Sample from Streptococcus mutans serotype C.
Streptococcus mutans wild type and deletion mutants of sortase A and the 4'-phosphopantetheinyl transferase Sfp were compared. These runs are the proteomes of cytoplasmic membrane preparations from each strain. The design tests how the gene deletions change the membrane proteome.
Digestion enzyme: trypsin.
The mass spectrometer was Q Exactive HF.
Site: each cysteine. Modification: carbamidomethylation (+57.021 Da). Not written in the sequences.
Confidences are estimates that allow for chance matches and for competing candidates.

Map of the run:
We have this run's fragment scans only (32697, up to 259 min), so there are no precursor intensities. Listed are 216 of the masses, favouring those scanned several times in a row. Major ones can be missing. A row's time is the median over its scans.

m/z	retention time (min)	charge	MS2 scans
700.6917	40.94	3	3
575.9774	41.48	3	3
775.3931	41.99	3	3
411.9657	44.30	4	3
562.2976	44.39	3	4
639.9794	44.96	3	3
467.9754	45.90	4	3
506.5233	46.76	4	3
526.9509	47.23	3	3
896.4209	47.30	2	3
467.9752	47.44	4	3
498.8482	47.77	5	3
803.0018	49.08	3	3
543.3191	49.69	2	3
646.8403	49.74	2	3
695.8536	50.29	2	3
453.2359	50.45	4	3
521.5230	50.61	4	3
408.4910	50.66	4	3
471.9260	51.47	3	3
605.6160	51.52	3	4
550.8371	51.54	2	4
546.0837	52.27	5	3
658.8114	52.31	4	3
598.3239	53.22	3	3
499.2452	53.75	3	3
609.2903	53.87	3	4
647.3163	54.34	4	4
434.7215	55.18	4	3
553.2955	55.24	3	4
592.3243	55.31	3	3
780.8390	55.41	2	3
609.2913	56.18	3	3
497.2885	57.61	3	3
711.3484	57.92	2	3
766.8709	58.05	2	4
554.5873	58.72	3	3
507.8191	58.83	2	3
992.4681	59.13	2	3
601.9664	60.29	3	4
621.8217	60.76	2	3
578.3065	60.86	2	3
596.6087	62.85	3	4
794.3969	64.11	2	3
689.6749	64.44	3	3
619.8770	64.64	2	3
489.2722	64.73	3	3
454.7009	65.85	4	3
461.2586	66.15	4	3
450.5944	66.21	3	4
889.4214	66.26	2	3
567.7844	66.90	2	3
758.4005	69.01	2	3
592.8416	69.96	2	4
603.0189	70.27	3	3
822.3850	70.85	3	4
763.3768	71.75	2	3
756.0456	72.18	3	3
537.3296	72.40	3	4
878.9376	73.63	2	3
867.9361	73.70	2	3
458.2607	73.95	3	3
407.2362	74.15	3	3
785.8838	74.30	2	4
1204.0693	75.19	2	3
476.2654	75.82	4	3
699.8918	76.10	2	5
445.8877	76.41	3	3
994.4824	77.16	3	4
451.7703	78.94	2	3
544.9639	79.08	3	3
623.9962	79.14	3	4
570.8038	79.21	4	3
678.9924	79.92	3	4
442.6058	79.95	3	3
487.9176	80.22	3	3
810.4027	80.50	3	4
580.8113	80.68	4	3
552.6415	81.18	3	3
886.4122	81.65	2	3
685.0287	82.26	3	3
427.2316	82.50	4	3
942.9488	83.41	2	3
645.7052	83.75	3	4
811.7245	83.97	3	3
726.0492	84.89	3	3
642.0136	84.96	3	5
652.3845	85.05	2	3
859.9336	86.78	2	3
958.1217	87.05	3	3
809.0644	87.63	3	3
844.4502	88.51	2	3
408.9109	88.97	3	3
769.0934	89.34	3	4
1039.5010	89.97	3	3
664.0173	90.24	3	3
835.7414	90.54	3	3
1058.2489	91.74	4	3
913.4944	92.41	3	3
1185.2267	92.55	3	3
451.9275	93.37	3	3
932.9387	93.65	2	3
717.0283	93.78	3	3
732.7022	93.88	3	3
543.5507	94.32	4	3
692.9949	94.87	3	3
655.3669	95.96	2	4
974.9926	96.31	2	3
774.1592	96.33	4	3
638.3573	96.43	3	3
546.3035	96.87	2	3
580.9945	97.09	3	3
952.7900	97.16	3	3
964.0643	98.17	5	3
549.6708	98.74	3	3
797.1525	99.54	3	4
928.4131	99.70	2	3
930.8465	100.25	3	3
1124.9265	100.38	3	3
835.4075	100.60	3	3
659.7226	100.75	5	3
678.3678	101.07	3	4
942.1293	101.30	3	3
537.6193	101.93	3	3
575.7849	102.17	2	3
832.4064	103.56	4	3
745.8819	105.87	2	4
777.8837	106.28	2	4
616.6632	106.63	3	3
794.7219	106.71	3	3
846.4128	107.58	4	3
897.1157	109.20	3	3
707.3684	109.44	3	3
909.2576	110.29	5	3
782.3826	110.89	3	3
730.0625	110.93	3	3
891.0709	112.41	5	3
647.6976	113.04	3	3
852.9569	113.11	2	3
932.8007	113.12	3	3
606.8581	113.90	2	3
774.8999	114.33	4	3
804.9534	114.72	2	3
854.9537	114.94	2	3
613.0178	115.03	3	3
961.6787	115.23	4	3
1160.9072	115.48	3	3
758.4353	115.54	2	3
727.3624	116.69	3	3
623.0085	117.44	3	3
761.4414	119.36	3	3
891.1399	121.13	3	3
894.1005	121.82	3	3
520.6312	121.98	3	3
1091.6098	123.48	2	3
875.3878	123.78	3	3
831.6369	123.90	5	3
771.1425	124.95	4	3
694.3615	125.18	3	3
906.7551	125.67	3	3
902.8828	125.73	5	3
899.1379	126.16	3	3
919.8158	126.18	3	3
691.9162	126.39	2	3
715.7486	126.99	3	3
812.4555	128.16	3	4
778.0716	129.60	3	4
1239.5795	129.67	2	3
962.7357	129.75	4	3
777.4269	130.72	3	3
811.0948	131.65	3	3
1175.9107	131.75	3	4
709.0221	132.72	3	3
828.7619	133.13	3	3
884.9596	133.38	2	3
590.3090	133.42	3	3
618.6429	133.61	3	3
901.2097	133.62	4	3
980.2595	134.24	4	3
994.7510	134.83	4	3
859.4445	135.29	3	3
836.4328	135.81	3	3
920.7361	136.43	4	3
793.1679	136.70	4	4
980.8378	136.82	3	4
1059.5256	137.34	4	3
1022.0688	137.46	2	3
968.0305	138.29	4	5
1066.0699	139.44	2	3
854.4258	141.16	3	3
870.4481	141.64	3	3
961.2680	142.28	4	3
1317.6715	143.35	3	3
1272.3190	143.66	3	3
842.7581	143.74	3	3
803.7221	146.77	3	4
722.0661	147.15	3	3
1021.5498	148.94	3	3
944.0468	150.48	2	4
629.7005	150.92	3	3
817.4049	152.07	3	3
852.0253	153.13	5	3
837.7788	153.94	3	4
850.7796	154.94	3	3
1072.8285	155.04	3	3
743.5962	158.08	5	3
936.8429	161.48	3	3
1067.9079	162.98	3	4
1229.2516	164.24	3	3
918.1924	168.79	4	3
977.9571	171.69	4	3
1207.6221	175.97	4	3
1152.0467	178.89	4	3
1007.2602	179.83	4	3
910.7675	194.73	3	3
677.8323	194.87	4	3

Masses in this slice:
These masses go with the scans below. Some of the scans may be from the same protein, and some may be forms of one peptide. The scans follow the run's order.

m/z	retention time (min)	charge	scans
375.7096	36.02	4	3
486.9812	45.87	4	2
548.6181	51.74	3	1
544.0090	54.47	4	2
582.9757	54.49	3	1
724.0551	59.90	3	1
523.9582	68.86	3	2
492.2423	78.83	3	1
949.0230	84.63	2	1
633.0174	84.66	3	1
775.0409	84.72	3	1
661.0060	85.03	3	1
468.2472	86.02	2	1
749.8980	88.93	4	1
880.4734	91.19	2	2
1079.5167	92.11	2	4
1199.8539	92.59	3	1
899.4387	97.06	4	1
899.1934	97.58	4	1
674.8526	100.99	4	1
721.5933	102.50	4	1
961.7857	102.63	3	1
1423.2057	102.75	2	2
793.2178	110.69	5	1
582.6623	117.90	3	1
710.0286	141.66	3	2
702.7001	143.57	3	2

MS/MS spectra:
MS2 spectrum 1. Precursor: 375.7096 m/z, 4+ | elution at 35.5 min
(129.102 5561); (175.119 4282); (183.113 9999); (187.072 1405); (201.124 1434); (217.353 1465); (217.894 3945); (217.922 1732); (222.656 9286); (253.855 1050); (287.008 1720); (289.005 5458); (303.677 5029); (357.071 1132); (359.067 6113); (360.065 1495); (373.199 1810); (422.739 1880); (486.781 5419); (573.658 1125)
Peak identities:
ion	m/z
y1+ +R	175.119
y3++ +LR	222.656
y6++ +EGD	373.199
y7++ +V	422.739
y8++ +K	486.781
a2+	201.124
Potential peptides: {"EVDAIKVEGDLRR": "probable"}
From: Small ribosomal subunit protein uS13 (rpsM, Q8DS35)

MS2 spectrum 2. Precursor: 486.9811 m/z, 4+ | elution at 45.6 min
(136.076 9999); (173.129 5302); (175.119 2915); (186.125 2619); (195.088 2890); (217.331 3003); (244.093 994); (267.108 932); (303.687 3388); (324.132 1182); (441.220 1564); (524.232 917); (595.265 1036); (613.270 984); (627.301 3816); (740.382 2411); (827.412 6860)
Peak identities:
ion	m/z
y1+ +R	175.119
y3+ +HE	441.220
y4+ +W	627.301
y5+ +L	740.382
y6+ +S	827.412
b2+ +GH	195.088
b6+	613.270
b5-H2O+	524.232
b6-H2O+	595.265
int(EN)	244.093
int(HE)	267.108
imm. Y	136.076
Potential peptides: {"GHM(ox)VTAYENVSLWHER": "probable"}
From: Adenylosuccinate lyase (purB, P72478)

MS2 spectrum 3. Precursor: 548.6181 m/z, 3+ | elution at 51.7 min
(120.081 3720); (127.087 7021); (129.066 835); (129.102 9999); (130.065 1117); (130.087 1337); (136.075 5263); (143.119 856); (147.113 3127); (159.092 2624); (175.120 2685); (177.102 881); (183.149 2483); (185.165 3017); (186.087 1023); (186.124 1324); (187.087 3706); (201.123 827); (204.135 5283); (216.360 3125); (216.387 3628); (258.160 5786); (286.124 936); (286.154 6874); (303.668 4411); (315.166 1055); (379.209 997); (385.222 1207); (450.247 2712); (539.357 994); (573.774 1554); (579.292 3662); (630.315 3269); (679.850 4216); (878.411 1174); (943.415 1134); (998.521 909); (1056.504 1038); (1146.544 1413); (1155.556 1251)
Peak identities:
ion	m/z
y1+ +K	147.113
y2+ +G	204.135
y11+	1146.544
y11++	573.774
y12++ +I	630.315
y13++ +V	679.850
b2+ +VW	286.154
b3+ +V	385.222
y1-H2O+	129.102
y1-NH3+	130.087
y2-H2O+	186.124
y3-H2O+	315.166
a2+	258.160
imm. W	159.092
Potential peptides: {"VWVIGVDRDQ(deam)AAEGK": "likely"}
From: BMP family protein (lpp, Q4U3W7), if the peptide is right

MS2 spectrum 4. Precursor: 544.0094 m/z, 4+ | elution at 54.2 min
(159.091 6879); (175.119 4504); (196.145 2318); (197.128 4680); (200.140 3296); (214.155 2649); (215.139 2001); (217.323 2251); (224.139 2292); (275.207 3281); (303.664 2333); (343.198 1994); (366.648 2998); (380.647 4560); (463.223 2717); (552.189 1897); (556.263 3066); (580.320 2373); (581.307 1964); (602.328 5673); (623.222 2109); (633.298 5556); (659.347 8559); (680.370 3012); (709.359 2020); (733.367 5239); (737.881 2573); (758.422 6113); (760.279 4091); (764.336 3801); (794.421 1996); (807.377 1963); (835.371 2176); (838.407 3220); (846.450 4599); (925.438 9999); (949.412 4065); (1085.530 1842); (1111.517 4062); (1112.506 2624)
Peak identities:
ion	m/z
y1+ +R	175.119
y4+ +NKY	580.320
y5+ +E	709.359
y6+ +E	838.407
y7+ +S	925.438
y7++	463.223
y8+ +W	1111.517
y8++	556.263
b5+	633.298
b6+ +M	764.336
b7+ +A	835.371
b8+ +N	949.412
a7+	807.377
imm. W	159.091
Potential peptides: {"YSRPEMANIWSEENKYR": "confident"}
From: Adenylosuccinate lyase (purB, P72478)

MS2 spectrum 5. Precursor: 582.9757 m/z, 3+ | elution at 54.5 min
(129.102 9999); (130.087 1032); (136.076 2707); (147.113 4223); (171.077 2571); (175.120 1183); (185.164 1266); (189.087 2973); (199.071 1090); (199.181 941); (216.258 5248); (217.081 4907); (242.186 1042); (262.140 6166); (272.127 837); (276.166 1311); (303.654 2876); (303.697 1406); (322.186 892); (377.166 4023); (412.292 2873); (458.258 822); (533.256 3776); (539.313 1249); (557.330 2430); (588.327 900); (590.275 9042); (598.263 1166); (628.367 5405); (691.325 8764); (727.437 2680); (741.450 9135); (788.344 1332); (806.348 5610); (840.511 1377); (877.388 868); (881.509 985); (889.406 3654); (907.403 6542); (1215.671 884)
Peak identities:
ion	m/z
y1+ +K	147.113
y2+ +D	262.140
y3+ +D	377.166
y3++	189.087
y5+ +GV	533.256
y6+ +G	590.275
y7+ +T	691.325
y8+ +D	806.348
y9+ +T	907.403
b2+ +TD	217.081
b4+ +LK	458.258
b5+ +V	557.330
b6+ +A	628.367
b7+ +I	741.450
b8+ +V	840.511
y1-H2O+	129.102
y1-NH3+	130.087
y8-H2O+	788.344
b2-H2O+	199.071
b5-H2O+	539.313
int(LK)	242.186
int(LKVA)	412.292
Potential peptides: {"TDLKVAIVTDTGGVDDK": "confident"}
From: BMP family protein (lpp, Q4U3W7)

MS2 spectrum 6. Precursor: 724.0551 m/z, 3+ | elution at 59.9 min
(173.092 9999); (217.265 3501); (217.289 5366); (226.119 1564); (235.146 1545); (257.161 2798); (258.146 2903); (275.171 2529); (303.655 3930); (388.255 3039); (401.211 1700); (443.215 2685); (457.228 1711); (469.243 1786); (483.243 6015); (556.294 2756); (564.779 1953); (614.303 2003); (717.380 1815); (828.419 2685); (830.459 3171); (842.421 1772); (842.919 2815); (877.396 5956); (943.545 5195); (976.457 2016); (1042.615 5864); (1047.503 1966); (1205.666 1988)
Peak identities:
ion	m/z
y2+ +QK	275.171
y3+ +I	388.255
y6+ +DDV	717.380
y7+ +I	830.459
y8+ +I	943.545
y9+ +V	1042.615
y10+ +Y	1205.666
b2+ +TA	173.092
b8+	828.419
b9++ +H	483.243
b10++ +Y	564.779
b11++ +V	614.303
b15++	842.421
y2-H2O+	257.161
y2-NH3+	258.146
b3-H2O+	226.119
int(IDDV)	443.215
int(IIDD)	457.228
b15++ iso1	842.919
Potential peptides: {"TAADNKNIHYVIIDDVIQK": "confident"}
From: BMP family protein (lpp, Q4U3W7)

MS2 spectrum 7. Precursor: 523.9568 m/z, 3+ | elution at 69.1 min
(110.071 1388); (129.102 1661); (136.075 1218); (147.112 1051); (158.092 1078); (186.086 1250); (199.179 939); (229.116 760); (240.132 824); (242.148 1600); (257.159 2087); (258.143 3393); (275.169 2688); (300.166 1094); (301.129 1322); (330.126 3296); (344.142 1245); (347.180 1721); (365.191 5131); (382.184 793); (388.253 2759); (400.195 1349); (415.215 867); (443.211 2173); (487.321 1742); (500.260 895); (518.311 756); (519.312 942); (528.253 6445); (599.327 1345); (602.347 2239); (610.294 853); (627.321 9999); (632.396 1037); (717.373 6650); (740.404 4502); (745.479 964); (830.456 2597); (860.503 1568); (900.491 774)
Compared with scan 6, the neutral mass is about 600.29 Da lighter. Shared peaks include that scan's y2+, y3+, y6+ and y7+.
Peak identities:
ion	m/z
y1+ +K	147.112
y2+ +Q	275.169
y3+ +I	388.253
y4+ +V	487.321
y5+ +D	602.347
y6+ +D	717.373
y7+ +I	830.456
b3+ +NIH	365.191
b4+ +Y	528.253
b5+ +V	627.321
b6+ +I	740.404
y1-H2O+	129.102
y2-H2O+	257.159
y2-NH3+	258.143
b3-H2O+	347.180
b5-NH3+	610.294
a4+	500.260
a5+	599.327
int(ID)	229.116
int(IQ)	242.148
int(HY)	301.129
int(DDV)	330.126
int(IDD)	344.142
int(HYV)	400.195
int(IDDV)	443.211
imm. H	110.071
imm. Y	136.075
Potential peptides: {"NIHYVIIDDVIQK": "probable"}
From: BMP family protein (lpp, Q4U3W7)

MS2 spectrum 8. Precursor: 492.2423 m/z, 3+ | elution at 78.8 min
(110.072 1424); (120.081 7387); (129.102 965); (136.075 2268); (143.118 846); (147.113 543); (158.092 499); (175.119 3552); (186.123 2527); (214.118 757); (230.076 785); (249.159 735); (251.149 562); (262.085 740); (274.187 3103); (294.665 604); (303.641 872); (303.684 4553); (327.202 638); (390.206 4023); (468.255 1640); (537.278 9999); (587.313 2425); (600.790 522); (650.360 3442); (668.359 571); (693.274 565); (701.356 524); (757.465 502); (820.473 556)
Peak identities:
ion	m/z
y1+ +R	175.119
y3+ +SQ	390.206
y4+ +F	537.278
y5+ +I	650.360
y7+ +GL	820.473
b2+ +NM(ox)	262.085
y1-NH3+	158.092
b7-H2O+	693.274
imm. F	120.081
Potential peptides: {"NM(ox)GSTFGLIFSQR picked at isotope +1": "confident"}
From: Adenylosuccinate lyase (purB, P72478)

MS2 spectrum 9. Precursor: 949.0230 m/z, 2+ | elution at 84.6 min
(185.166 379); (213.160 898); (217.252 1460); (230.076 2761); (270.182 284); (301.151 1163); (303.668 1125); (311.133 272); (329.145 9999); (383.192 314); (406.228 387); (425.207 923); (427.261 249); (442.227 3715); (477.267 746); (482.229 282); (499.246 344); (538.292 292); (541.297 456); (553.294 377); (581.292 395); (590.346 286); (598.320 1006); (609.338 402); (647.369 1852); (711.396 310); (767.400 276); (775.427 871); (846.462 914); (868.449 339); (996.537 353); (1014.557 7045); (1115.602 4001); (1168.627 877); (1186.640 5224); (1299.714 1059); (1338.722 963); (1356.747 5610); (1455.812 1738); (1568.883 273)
Peak identities:
ion	m/z
y4+	406.228
y5+ +A	477.267
y6+ +L	590.346
y7+ +G	647.369
y8+ +Q	775.427
y9+ +A	846.462
y11+ +PA	1014.557
y12+ +T	1115.602
y13+ +A	1186.640
y14+ +I	1299.714
y15+ +G	1356.747
y16+ +V	1455.812
y17+ +L	1568.883
b2+ +ND	230.076
b3+ +V	329.145
b4+ +L	442.227
b5+ +V	541.297
b6+ +G	598.320
b7+ +I	711.396
y11-H2O+	996.537
y13-H2O+	1168.627
y15-H2O+	1338.722
b3-H2O+	311.133
b4-NH3+	425.207
b6-NH3+	581.292
a3+	301.151
int(VL-CO)	185.166
int(VL)	213.160
int(LVG)	270.182
int(PAAQGL)	538.292
Potential peptides: {"NDVLVGIATPAAQGLASATK": "confident"}
From: ABC transporter substrate-binding protein (IGS65_001420, A0AAX1K2Z9)

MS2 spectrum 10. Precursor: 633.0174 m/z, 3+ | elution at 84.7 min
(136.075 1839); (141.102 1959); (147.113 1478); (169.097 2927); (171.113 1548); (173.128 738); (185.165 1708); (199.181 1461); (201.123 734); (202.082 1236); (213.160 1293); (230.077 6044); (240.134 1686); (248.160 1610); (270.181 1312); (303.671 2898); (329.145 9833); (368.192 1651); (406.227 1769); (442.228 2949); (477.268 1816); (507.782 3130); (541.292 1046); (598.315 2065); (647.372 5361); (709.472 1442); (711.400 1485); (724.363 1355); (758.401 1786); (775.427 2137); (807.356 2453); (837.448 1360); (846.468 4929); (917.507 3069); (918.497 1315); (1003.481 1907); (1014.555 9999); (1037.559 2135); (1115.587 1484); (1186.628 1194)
Same neutral mass as scan 9, at another charge and at about the same time. Recurring here: scan 9's y4+, y5+, y7+, y8+, y9+, y11+, y12+ and y13+.
Peak identities:
ion	m/z
y1+ +K	147.113
y2+ +T	248.160
y4+ +SA	406.227
y5+ +A	477.268
y7+ +GL	647.372
y8+ +Q	775.427
y9+ +A	846.468
y10+ +A	917.507
y11+ +P	1014.555
y11++	507.782
y12+ +T	1115.587
y13+ +A	1186.628
b2+ +ND	230.077
b3+ +V	329.145
b4+ +L	442.228
b5+ +V	541.292
b6+ +G	598.315
b7+ +I	711.400
y8-NH3+	758.401
a2+	202.082
int(PA-CO)	141.102
int(PA)	169.097
int(GI)	171.113
int(VL-CO)	185.165
int(VL)	213.160
int(PAA)	240.134
int(LVG)	270.181
int(PAAQ)	368.192
Potential peptides: {"NDVLVGIATPAAQGLASATK": "confident"}
From: ABC transporter substrate-binding protein (IGS65_001420, A0AAX1K2Z9)

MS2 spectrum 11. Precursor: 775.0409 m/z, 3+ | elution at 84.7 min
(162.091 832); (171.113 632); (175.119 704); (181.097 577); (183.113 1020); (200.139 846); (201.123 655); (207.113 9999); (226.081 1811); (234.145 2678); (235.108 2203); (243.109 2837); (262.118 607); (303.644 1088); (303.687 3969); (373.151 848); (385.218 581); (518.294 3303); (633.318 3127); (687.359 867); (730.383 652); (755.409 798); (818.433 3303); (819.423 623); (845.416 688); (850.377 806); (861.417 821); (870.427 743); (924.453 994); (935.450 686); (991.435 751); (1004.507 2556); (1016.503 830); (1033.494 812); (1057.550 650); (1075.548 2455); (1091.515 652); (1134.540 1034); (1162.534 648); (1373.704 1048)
Peak identities:
ion	m/z
y2+ +SK	234.145
y5+ +NGL	518.294
y6+ +D	633.318
y8+ +GK	818.433
y9+ +W	1004.507
y10+ +A	1075.548
y13+ +GLQ	1373.704
y13++	687.359
b2+ +SF	235.108
y10-H2O+	1057.550
a2+	207.113
int(GL)	171.113
int(LS-H2O)	183.113
int(LS)	201.123
int(NQ)	243.109
int(FN)	262.118
int(WEG)	373.151
Potential peptides: {"SFNQSAWEGLQAWGKDNGLSK": "probable"}
From: BMP family protein (lpp, Q4U3W7)

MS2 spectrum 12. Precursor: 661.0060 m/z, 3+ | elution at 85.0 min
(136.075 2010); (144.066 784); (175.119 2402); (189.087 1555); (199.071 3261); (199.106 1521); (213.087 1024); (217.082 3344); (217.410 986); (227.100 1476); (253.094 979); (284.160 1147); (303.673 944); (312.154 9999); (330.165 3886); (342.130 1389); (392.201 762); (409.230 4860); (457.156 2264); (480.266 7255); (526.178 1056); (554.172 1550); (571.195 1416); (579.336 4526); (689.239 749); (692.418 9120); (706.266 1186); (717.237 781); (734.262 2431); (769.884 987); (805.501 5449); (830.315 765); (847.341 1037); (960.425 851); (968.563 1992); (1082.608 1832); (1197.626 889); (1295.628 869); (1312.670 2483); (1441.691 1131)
Peak identities:
ion	m/z
y1+ +R	175.119
y3+ +PH	409.230
y4+ +A	480.266
y5+ +V	579.336
y6+ +L	692.418
y7+ +I	805.501
y8+ +Y	968.563
y9+ +N	1082.608
y10+ +D	1197.626
y11+ +D	1312.670
y12+ +E	1441.691
y13++ +P	769.884
b2+ +DT	217.082
b3+ +L	330.165
y3-NH3+	392.201
y11-NH3+	1295.628
b2-H2O+	199.071
b3-H2O+	312.154
a2+	189.087
int(PE-CO)	199.106
int(PE)	227.100
int(PED)	342.130
int(PEDD)	457.156
int(PEDDN)	571.195
int(PEDDNY)	734.262
imm. Y	136.075
Potential peptides: {"DTLLPEDDNYILVAPHR": "confident"}
From: 1-acyl-sn-glycerol-3-phosphate acyltransferase (IGS65_004875, A0AAX1K0J7)

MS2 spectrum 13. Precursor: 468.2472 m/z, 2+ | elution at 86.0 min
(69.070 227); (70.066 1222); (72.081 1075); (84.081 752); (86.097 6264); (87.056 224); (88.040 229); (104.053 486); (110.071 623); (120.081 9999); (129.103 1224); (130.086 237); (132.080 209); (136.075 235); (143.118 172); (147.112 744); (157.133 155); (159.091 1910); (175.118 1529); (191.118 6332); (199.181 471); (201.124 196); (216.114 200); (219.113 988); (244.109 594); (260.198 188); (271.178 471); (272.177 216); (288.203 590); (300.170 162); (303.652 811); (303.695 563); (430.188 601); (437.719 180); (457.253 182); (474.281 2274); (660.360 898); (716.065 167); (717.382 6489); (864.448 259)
Peak identities:
ion	m/z
y1+ +R	175.118
y2+ +I	288.203
y3+ +W	474.281
y4+ +W	660.360
y5+ +G	717.382
y6+ +F	864.448
b2+ +AF	219.113
y2-NH3+	271.178
y3-NH3+	457.253
a2+	191.118
int(GW-CO)	216.114
int(GW)	244.109
int(WI-CO)	272.177
int(WI)	300.170
int(GWW)	430.188
imm. L/I	86.097
imm. F	120.081
imm. W	159.091
Potential peptides: {"AFGWWIR": "confident"}
From: 1-acyl-sn-glycerol-3-phosphate acyltransferase (IGS65_004875, A0AAX1K0J7)

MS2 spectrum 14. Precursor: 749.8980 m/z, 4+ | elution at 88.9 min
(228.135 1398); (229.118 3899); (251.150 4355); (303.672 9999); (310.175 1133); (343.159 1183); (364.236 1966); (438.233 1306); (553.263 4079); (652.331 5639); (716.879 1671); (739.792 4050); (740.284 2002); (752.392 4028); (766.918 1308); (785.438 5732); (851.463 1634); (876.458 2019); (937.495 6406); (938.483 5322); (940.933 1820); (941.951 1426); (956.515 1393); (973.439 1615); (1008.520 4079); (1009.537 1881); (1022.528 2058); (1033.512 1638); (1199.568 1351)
Peak identities:
ion	m/z
y2+ +YK	310.175
y3+ +Q	438.233
y4+ +D	553.263
y5+ +V	652.331
y8+ +SVV	937.495
y9+ +A	1008.520
b13++	716.879
b18++	938.483
int(GGL)	228.135
int(VDQ)	343.159
Potential peptides: {"TAKKPIYPSVDTMVTEGGLASVVVDQYK": "probable"}
From: ABC transporter substrate-binding protein (IGS65_001420, A0AAX1K2Z9)

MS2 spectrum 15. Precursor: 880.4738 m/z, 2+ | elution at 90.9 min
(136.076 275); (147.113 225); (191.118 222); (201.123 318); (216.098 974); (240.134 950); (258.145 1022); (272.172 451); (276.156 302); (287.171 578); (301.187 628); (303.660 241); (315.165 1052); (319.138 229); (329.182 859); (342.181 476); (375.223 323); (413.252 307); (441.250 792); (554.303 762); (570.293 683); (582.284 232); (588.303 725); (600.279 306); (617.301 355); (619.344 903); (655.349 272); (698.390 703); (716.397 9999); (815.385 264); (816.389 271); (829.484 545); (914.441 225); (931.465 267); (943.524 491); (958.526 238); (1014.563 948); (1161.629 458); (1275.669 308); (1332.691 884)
Peak identities:
ion	m/z
y1+ +K	147.113
y2+ +E	276.156
y3+ +V	375.223
y5+ +PF	619.344
y6+ +P	716.397
y7+ +I	829.484
y8+ +N	943.524
y9+ +A	1014.563
y10+ +F	1161.629
y11+ +N	1275.669
y12+ +G	1332.691
b2+ +IS	201.123
b3+ +G	258.145
b4+ +A	329.182
b10+	931.465
y6-H2O+	698.390
b3-H2O+	240.134
b7-NH3+	582.284
b10-NH3+	914.441
a4+	301.187
int(SGA)	216.098
int(SGAV)	315.165
int(GNF)	319.138
int(PPF)	342.181
int(PPFV)	441.250
int(PPFVE)	570.293
Potential peptides: {"ISGAVGNFANIPPFVEK": "confident"}
From: Adenylosuccinate lyase (purB, P72478)

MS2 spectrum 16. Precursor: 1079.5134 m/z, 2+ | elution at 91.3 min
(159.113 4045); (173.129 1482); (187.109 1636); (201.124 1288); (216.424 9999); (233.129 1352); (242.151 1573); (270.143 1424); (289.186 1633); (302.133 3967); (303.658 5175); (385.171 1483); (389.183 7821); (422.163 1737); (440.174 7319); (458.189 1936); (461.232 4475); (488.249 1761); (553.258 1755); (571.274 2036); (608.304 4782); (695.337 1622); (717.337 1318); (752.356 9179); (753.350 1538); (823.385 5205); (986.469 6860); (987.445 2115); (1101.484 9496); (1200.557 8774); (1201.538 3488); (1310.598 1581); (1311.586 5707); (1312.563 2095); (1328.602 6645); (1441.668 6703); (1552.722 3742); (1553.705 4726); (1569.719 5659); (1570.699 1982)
Peak identities:
ion	m/z
y3+ +AAK	289.186
y5+ +GD	461.232
y6+ +F	608.304
y7+ +S	695.337
y8+ +G	752.356
y9+ +A	823.385
y10+ +Y	986.469
y11+ +D	1101.484
y12+ +V	1200.557
y13+ +Q	1328.602
y14+ +I	1441.668
b2+ +SV	187.109
b3+ +D	302.133
b7+	717.337
y2-NH3+	201.124
y13-H2O+	1310.598
y13-NH3+	1311.586
y15-NH3+	1552.722
b5-H2O+	458.189
b6-H2O+	571.274
a2+	159.113
int(IQ)	242.151
Potential peptides: {"SVDSSIQIQVDYAGSFGDAAK": "confident"}
From: BMP family protein (lpp, Q4U3W7)

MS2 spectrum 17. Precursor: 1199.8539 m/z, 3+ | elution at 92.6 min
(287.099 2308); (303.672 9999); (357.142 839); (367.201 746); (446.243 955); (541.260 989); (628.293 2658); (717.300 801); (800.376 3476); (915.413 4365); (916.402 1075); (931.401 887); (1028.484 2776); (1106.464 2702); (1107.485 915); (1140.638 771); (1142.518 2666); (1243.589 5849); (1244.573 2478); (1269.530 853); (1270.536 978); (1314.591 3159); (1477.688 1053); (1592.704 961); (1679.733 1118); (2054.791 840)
Peak identities:
ion	m/z
y3+ +GYK	367.201
y5+ +SS	541.260
y6+ +S	628.293
y8+ +TA	800.376
y9+ +D	915.413
y10+ +L	1028.484
y11+ +N	1142.518
y12+ +T	1243.589
y13+ +A	1314.591
y14+ +Y	1477.688
y15+ +D	1592.704
y16+ +S	1679.733
b3+ +DNG	287.099
b11+	1106.464
b12+ +Y	1269.530
b12+ iso1	1270.536
Potential peptides: {"DNGLSKGN(deam)GFDYFQSASESDYATNLDTASSSGYK": "probable"}
From: BMP family protein (lpp, Q4U3W7)

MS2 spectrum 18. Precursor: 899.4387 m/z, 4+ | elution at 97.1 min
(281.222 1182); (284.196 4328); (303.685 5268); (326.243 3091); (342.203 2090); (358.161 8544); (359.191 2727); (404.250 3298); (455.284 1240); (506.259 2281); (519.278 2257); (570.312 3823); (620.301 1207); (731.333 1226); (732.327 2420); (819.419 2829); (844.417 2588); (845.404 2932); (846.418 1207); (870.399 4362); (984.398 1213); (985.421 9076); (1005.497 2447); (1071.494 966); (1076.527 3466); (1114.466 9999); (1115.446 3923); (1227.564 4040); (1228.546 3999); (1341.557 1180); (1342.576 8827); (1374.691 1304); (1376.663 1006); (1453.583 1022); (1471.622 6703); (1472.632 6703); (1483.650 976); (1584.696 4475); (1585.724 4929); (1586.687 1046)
Peak identities:
ion	m/z
y4+	404.250
y5+ +N(deam)	519.278
y8+ +GKD	819.419
y9+ +W	1005.497
y10+ +A	1076.527
y13+ +GLQ	1374.691
y15++ +WE	845.404
y30+++	1071.494
b3+ +VAI	284.196
Potential peptides: {"VAIVTDTGGVDDKSFNQSAWEGLQAWGKDN(deam)GLSK": "probable"}
From: BMP family protein (lpp, Q4U3W7)

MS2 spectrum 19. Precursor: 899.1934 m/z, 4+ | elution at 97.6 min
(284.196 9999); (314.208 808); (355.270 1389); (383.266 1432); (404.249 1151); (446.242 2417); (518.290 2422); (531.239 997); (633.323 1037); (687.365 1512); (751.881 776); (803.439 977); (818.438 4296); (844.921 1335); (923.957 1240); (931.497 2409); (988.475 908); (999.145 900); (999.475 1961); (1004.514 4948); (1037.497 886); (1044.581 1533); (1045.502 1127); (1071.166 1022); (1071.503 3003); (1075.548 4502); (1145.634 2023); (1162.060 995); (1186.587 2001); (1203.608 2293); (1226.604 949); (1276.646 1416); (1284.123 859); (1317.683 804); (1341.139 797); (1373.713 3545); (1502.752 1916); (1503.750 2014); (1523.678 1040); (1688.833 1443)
Compared with scan 18, the neutral mass is about 0.98 Da lighter. Recurring here: that scan's b3+ and y4+. Shifted by that mass: that scan's y5+ to 518.290, y8+ to 818.438, y9+ to 1004.514, y10+ to 1075.548, y13+ to 1373.713.
Peak identities:
ion	m/z
y4+	404.249
y5+ +N	518.290
y6+ +D	633.323
y8+ +GK	818.438
y9+ +W	1004.514
y10+ +A	1075.548
y11+ +Q	1203.608
y13+ +GL	1373.713
y13++	687.365
y14+ +E	1502.752
y14++	751.881
y15+ +W	1688.833
y15++	844.921
y17++ +SA	923.957
y21++	1162.060
y24++ +DDK	1341.139
y28+++	999.145
y30+++ +TD	1071.166
b3+ +VAI	284.196
b4+ +V	383.266
y11-NH3+	1186.587
a4+	355.270
int(IVT)	314.208
y28+++ iso1	999.475
y30+++ iso1	1071.503
y14+ iso1	1503.750
Potential peptides: {"VAIVTDTGGVDDKSFNQSAWEGLQAWGKDNGLSK": "confident"}
From: BMP family protein (lpp, Q4U3W7)

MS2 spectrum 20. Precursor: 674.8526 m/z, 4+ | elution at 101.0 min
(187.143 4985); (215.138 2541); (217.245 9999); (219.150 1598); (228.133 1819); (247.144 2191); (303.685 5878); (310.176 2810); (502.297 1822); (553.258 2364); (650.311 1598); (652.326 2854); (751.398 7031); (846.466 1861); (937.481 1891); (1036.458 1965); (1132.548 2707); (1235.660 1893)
Relative to scan 14, the neutral mass is about 300.18 Da lighter. The peaks in common include that scan's y2+, y4+, y5+ and y8+.
Peak identities:
ion	m/z
y2+ +YK	310.176
y4+ +DQ	553.258
y5+ +V	652.326
y6+ +V	751.398
y8+ +SV	937.481
y12+	1235.660
b4+	502.297
b10+	1132.548
int(GGL)	228.133
Potential peptides: {"KPIYPSVDTMVTEGGLASVVVDQYK": "probable"}
From: ABC transporter substrate-binding protein (IGS65_001420, A0AAX1K2Z9)

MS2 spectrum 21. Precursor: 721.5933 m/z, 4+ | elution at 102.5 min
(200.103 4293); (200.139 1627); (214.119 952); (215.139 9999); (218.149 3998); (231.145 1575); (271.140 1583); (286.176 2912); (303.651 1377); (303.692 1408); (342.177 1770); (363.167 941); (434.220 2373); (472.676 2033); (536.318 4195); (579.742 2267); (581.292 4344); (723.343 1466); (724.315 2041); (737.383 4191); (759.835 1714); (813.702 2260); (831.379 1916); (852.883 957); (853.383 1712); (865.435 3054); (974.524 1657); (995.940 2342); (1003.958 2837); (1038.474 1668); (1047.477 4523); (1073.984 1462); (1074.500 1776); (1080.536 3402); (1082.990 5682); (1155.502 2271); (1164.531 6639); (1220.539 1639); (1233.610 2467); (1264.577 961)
Peak identities:
ion	m/z
y2+ +AK	218.149
y4+ +SE	434.220
y5+ +F	581.292
y7+ +GV	737.383
y9+ +GA	865.435
y12+ +GGT	1080.536
y21++	1003.958
y22++ +S	1047.477
y23++ +A	1082.990
y24++ +Y	1164.531
b2+ +TI	215.139
b3+ +A	286.176
y2-H2O+	200.139
y22-H2O++	1038.474
y23-H2O++	1073.984
int(AQ)	200.103
int(AAA)	214.119
int(AAQ)	271.140
int(AAAQ)	342.177
int(AQY)	363.167
Potential peptides: {"TIAAAQYASGADVIYQAAGGTGAGVFSEAK, carrying a calcium ion in place of two protons (+37.947 Da) at an undetermined site": "possible"}
From: BMP family protein (lpp, Q4U3W7), if the peptide is right

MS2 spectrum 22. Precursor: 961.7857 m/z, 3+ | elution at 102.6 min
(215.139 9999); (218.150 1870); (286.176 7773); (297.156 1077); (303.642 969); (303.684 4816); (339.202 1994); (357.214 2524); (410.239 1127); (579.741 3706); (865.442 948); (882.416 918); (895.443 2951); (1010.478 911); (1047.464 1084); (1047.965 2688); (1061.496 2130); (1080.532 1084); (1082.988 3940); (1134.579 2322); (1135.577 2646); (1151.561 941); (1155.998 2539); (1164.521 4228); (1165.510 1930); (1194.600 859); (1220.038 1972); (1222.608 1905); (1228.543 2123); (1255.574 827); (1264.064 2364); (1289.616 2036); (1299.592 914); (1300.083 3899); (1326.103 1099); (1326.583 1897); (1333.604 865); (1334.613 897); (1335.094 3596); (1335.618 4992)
Peak identities:
ion	m/z
y2+ +AK	218.150
y9+	865.442
y12+ +GGT	1080.532
y13+ +A	1151.561
y14+ +A	1222.608
y22++	1047.464
y23++ +A	1082.988
y24++ +Y	1164.521
y25++ +Q	1228.543
y26++ +A	1264.064
y27++ +A	1299.592
y28++ +A	1335.094
b2+ +TI	215.139
b3+ +A	286.176
b4+ +A	357.214
y24-NH3++	1155.998
y25-NH3++	1220.038
y26-NH3++	1255.574
y28-H2O++	1326.103
y28-NH3++	1326.583
b4-H2O+	339.202
b5-H2O+	410.239
y22++ iso1	1047.965
Potential peptides: {"TIAAAQYASGADVIYQAAGGTGAGVFSEAK and a calcium ion in place of two protons (+37.947 Da), position not fixed by the fragments": "possible"}
From: BMP family protein (lpp, Q4U3W7), if the peptide is right

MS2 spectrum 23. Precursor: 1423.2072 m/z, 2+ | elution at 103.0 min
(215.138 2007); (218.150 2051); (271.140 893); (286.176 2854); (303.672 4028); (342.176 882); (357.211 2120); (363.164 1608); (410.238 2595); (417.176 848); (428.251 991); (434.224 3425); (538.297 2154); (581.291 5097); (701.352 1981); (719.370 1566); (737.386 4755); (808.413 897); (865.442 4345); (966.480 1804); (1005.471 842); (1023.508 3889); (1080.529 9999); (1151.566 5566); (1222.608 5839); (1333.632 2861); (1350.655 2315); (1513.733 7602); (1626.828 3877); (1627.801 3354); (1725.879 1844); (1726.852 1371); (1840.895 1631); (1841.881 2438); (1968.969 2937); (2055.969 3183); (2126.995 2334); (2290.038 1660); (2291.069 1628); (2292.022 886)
Peak identities:
ion	m/z
y2+ +AK	218.150
y4+ +SE	434.224
y5+ +F	581.291
y7+ +GV	737.386
y8+ +A	808.413
y9+ +G	865.442
y10+ +T	966.480
y11+ +G	1023.508
y12+ +G	1080.529
y13+ +A	1151.566
y14+ +A	1222.608
y15+ +Q	1350.655
y16+ +Y	1513.733
y17+ +I	1626.828
y18+ +V	1725.879
y19+ +D	1840.895
y21+ +GA	1968.969
y22+ +S	2055.969
y23+ +A	2126.995
b2+ +TI	215.138
b3+ +A	286.176
b4+ +A	357.211
b5+ +A	428.251
b7+ +QY	719.370
y15-NH3+	1333.632
b5-H2O+	410.238
b6-H2O+	538.297
b7-H2O+	701.352
int(AAQ)	271.140
int(AAAQ)	342.176
int(AQY)	363.164
Potential peptides: {"TIAAAQYASGADVIYQAAGGTGAGVFSEAK": "confident"}
From: BMP family protein (lpp, Q4U3W7)

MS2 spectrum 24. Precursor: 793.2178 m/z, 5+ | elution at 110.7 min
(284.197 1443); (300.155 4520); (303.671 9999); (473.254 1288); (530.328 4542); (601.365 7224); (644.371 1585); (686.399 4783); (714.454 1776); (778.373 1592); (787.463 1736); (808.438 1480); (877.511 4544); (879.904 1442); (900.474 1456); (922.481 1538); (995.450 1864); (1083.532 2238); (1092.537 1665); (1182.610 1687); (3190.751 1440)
Peak identities:
ion	m/z
y6+	530.328
y7+ +A	601.365
y8+ +L	714.454
y9+ +Y	877.511
b10+	1182.610
Potential peptides: {"NIHYVIIDDVIQKKNNVASVTFADN(deam)EAAYLAGIAAAK picked at isotope +1": "unlikely", "NIHYVIIDDVIQKKNN(deam)VASVTFADNEAAYLAGIAAAK picked at isotope +1": "unlikely", "NIHYVIIDDVIQKKN(deam)NVASVTFADNEAAYLAGIAAAK picked at isotope +1": "unlikely"}
From: BMP family protein (lpp, Q4U3W7), if the peptide is right

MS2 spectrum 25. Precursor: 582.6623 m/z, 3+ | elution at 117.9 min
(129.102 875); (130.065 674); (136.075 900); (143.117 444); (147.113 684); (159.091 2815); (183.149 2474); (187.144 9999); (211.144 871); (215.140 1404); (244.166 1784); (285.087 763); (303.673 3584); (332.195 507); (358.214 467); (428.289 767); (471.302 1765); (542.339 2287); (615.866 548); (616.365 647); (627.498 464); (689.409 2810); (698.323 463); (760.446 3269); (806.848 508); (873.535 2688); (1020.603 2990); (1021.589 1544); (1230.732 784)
Peak identities:
ion	m/z
y1+ +K	147.113
y2+ +P	244.166
y4+ +AR	471.302
y5+ +A	542.339
y6+ +F	689.409
y7+ +A	760.446
y8+ +L	873.535
y9+ +F	1020.603
y11+ +PI	1230.732
y11++	615.866
b2+ +TL	215.140
y1-H2O+	129.102
a2+	187.144
int(PI-CO)	183.149
int(PI)	211.144
int(FLA)	332.195
int(PIF)	358.214
imm. W	159.091
y11++ iso1	616.365
Potential peptides: {"TLWDPIFLAFAARPK": "confident"}
From: 1-acyl-sn-glycerol-3-phosphate acyltransferase (IGS65_004875, A0AAX1K0J7)

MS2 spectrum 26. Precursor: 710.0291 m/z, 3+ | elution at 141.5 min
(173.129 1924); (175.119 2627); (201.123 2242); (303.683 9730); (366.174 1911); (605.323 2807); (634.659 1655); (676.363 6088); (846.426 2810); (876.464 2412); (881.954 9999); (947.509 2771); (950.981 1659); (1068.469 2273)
Peak identities:
ion	m/z
y1+ +R	175.119
y5+	605.323
y6+ +A	676.363
y8+ +SI	876.464
y9+ +A	947.509
y15++	846.426
y16++ +A	881.954
b3+ +DLH	366.174
b9+	1068.469
a2+	201.123
Potential peptides: {"DLHAEYFAVLASIATSIER + a sodium ion in place of a proton (+21.982 Da) (site open)": "possible"}
From: Adenylosuccinate lyase (purB, P72478), if the peptide is right

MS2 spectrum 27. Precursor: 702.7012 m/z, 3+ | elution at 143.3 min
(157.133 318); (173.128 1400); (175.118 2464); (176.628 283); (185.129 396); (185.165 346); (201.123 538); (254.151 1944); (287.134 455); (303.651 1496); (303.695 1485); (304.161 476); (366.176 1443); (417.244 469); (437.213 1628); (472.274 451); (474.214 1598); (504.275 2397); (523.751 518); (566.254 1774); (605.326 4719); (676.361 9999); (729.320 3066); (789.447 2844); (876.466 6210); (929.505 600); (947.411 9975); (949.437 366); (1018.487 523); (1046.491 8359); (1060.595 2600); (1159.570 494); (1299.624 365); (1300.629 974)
Peak identities:
ion	m/z
y1+ +R	175.118
y2+ +E	304.161
y3+ +I	417.244
y4+ +S	504.275
y5+ +T	605.326
y6+ +A	676.361
y7+ +I	789.447
y8+ +S	876.466
y10+ +LA	1060.595
b3+ +DLH	366.176
b4+ +A	437.213
b5+ +E	566.254
b6+ +Y	729.320
b8+ +FA	947.411
b8++	474.214
b9+ +V	1046.491
b9++	523.751
b10+ +L	1159.570
y2-NH3+	287.134
y9-H2O+	929.505
b12-H2O+	1299.624
a2+	201.123
int(LA-CO)	157.133
int(LA)	185.129
Potential peptides: {"DLHAEYFAVLASIATSIER": "confident"}
From: Adenylosuccinate lyase (purB, P72478)

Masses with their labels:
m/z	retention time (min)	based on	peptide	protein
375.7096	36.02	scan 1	EVDAIKVEGDLRR	rpsM
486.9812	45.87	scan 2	GHM(ox)VTAYENVSLWHER	purB
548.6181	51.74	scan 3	VWVIGVDRDQ(deam)AAEGK (uncertain)	lpp, if the peptide is right
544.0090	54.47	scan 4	YSRPEMANIWSEENKYR	purB
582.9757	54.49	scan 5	TDLKVAIVTDTGGVDDK	lpp
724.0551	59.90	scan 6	TAADNKNIHYVIIDDVIQK	lpp
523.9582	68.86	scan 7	NIHYVIIDDVIQK	lpp
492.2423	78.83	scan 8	NM(ox)GSTFGLIFSQR picked at isotope +1	purB
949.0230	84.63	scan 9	NDVLVGIATPAAQGLASATK	ABC transporter substrate-binding protein (A0AAX1K2Z9)
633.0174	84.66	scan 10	NDVLVGIATPAAQGLASATK	ABC transporter substrate-binding protein (A0AAX1K2Z9)
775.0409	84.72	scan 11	SFNQSAWEGLQAWGKDNGLSK	lpp
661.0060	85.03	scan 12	DTLLPEDDNYILVAPHR	1-acyl-sn-glycerol-3-phosphate acyltransferase (A0AAX1K0J7)
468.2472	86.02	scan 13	AFGWWIR	1-acyl-sn-glycerol-3-phosphate acyltransferase (A0AAX1K0J7)
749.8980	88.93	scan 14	TAKKPIYPSVDTMVTEGGLASVVVDQYK	ABC transporter substrate-binding protein (A0AAX1K2Z9)
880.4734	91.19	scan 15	ISGAVGNFANIPPFVEK	purB
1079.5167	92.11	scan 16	SVDSSIQIQVDYAGSFGDAAK	lpp
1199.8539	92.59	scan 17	DNGLSKGN(deam)GFDYFQSASESDYATNLDTASSSGYK	lpp
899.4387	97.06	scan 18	VAIVTDTGGVDDKSFNQSAWEGLQAWGKDN(deam)GLSK	lpp
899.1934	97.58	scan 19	VAIVTDTGGVDDKSFNQSAWEGLQAWGKDNGLSK	lpp
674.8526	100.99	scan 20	KPIYPSVDTMVTEGGLASVVVDQYK	ABC transporter substrate-binding protein (A0AAX1K2Z9)
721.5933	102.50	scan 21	TIAAAQYASGADVIYQAAGGTGAGVFSEAK and a calcium ion in place of two protons (+37.947 Da), position not fixed by the fragments (only a guess)	lpp, if the peptide is right
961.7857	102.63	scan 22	TIAAAQYASGADVIYQAAGGTGAGVFSEAK with a calcium ion in place of two protons (+37.947 Da) (unlocalised) (only a guess)	lpp, if the peptide is right
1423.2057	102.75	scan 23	TIAAAQYASGADVIYQAAGGTGAGVFSEAK	lpp
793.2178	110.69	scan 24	NIHYVIIDDVIQKKNNVASVTFADN(deam)EAAYLAGIAAAK picked at isotope +1 (only a guess)	lpp, if the peptide is right
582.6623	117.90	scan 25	TLWDPIFLAFAARPK	1-acyl-sn-glycerol-3-phosphate acyltransferase (A0AAX1K0J7)
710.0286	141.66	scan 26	DLHAEYFAVLASIATSIER with a sodium ion in place of a proton (+21.982 Da); the site is not settled (only a guess)	purB, if the peptide is right
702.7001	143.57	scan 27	DLHAEYFAVLASIATSIER	purB

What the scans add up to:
- Scans 2, 4, 8, 15 and 27: 5 peptides of Adenylosuccinate lyase (purB, P72478). These scans cover residues 5-21, 180-196, 217-235, 286-301 and 344-356 of its 432 residues. Scan 26 may belong here too.
- Scans 5, 6, 7, 11, 16, 17, 18, 19 and 23: 8 peptides of BMP family protein (lpp, Q4U3W7). These scans cover residues 34-99, 115-133, 188-208 and 211-240 of its 349 residues. Scans 3, 21, 22 and 24 may belong here too.
- Scans 9, 10, 14 and 20: 3 peptides of ABC transporter substrate-binding protein (IGS65_001420, A0AAX1K2Z9). These scans cover residues 99-118 and 247-274 of its 333 residues.
- Scans 12, 13 and 25: 3 peptides of 1-acyl-sn-glycerol-3-phosphate acyltransferase (IGS65_004875, A0AAX1K0J7). These scans cover residues 27-58 and 73-79 of its 250 residues.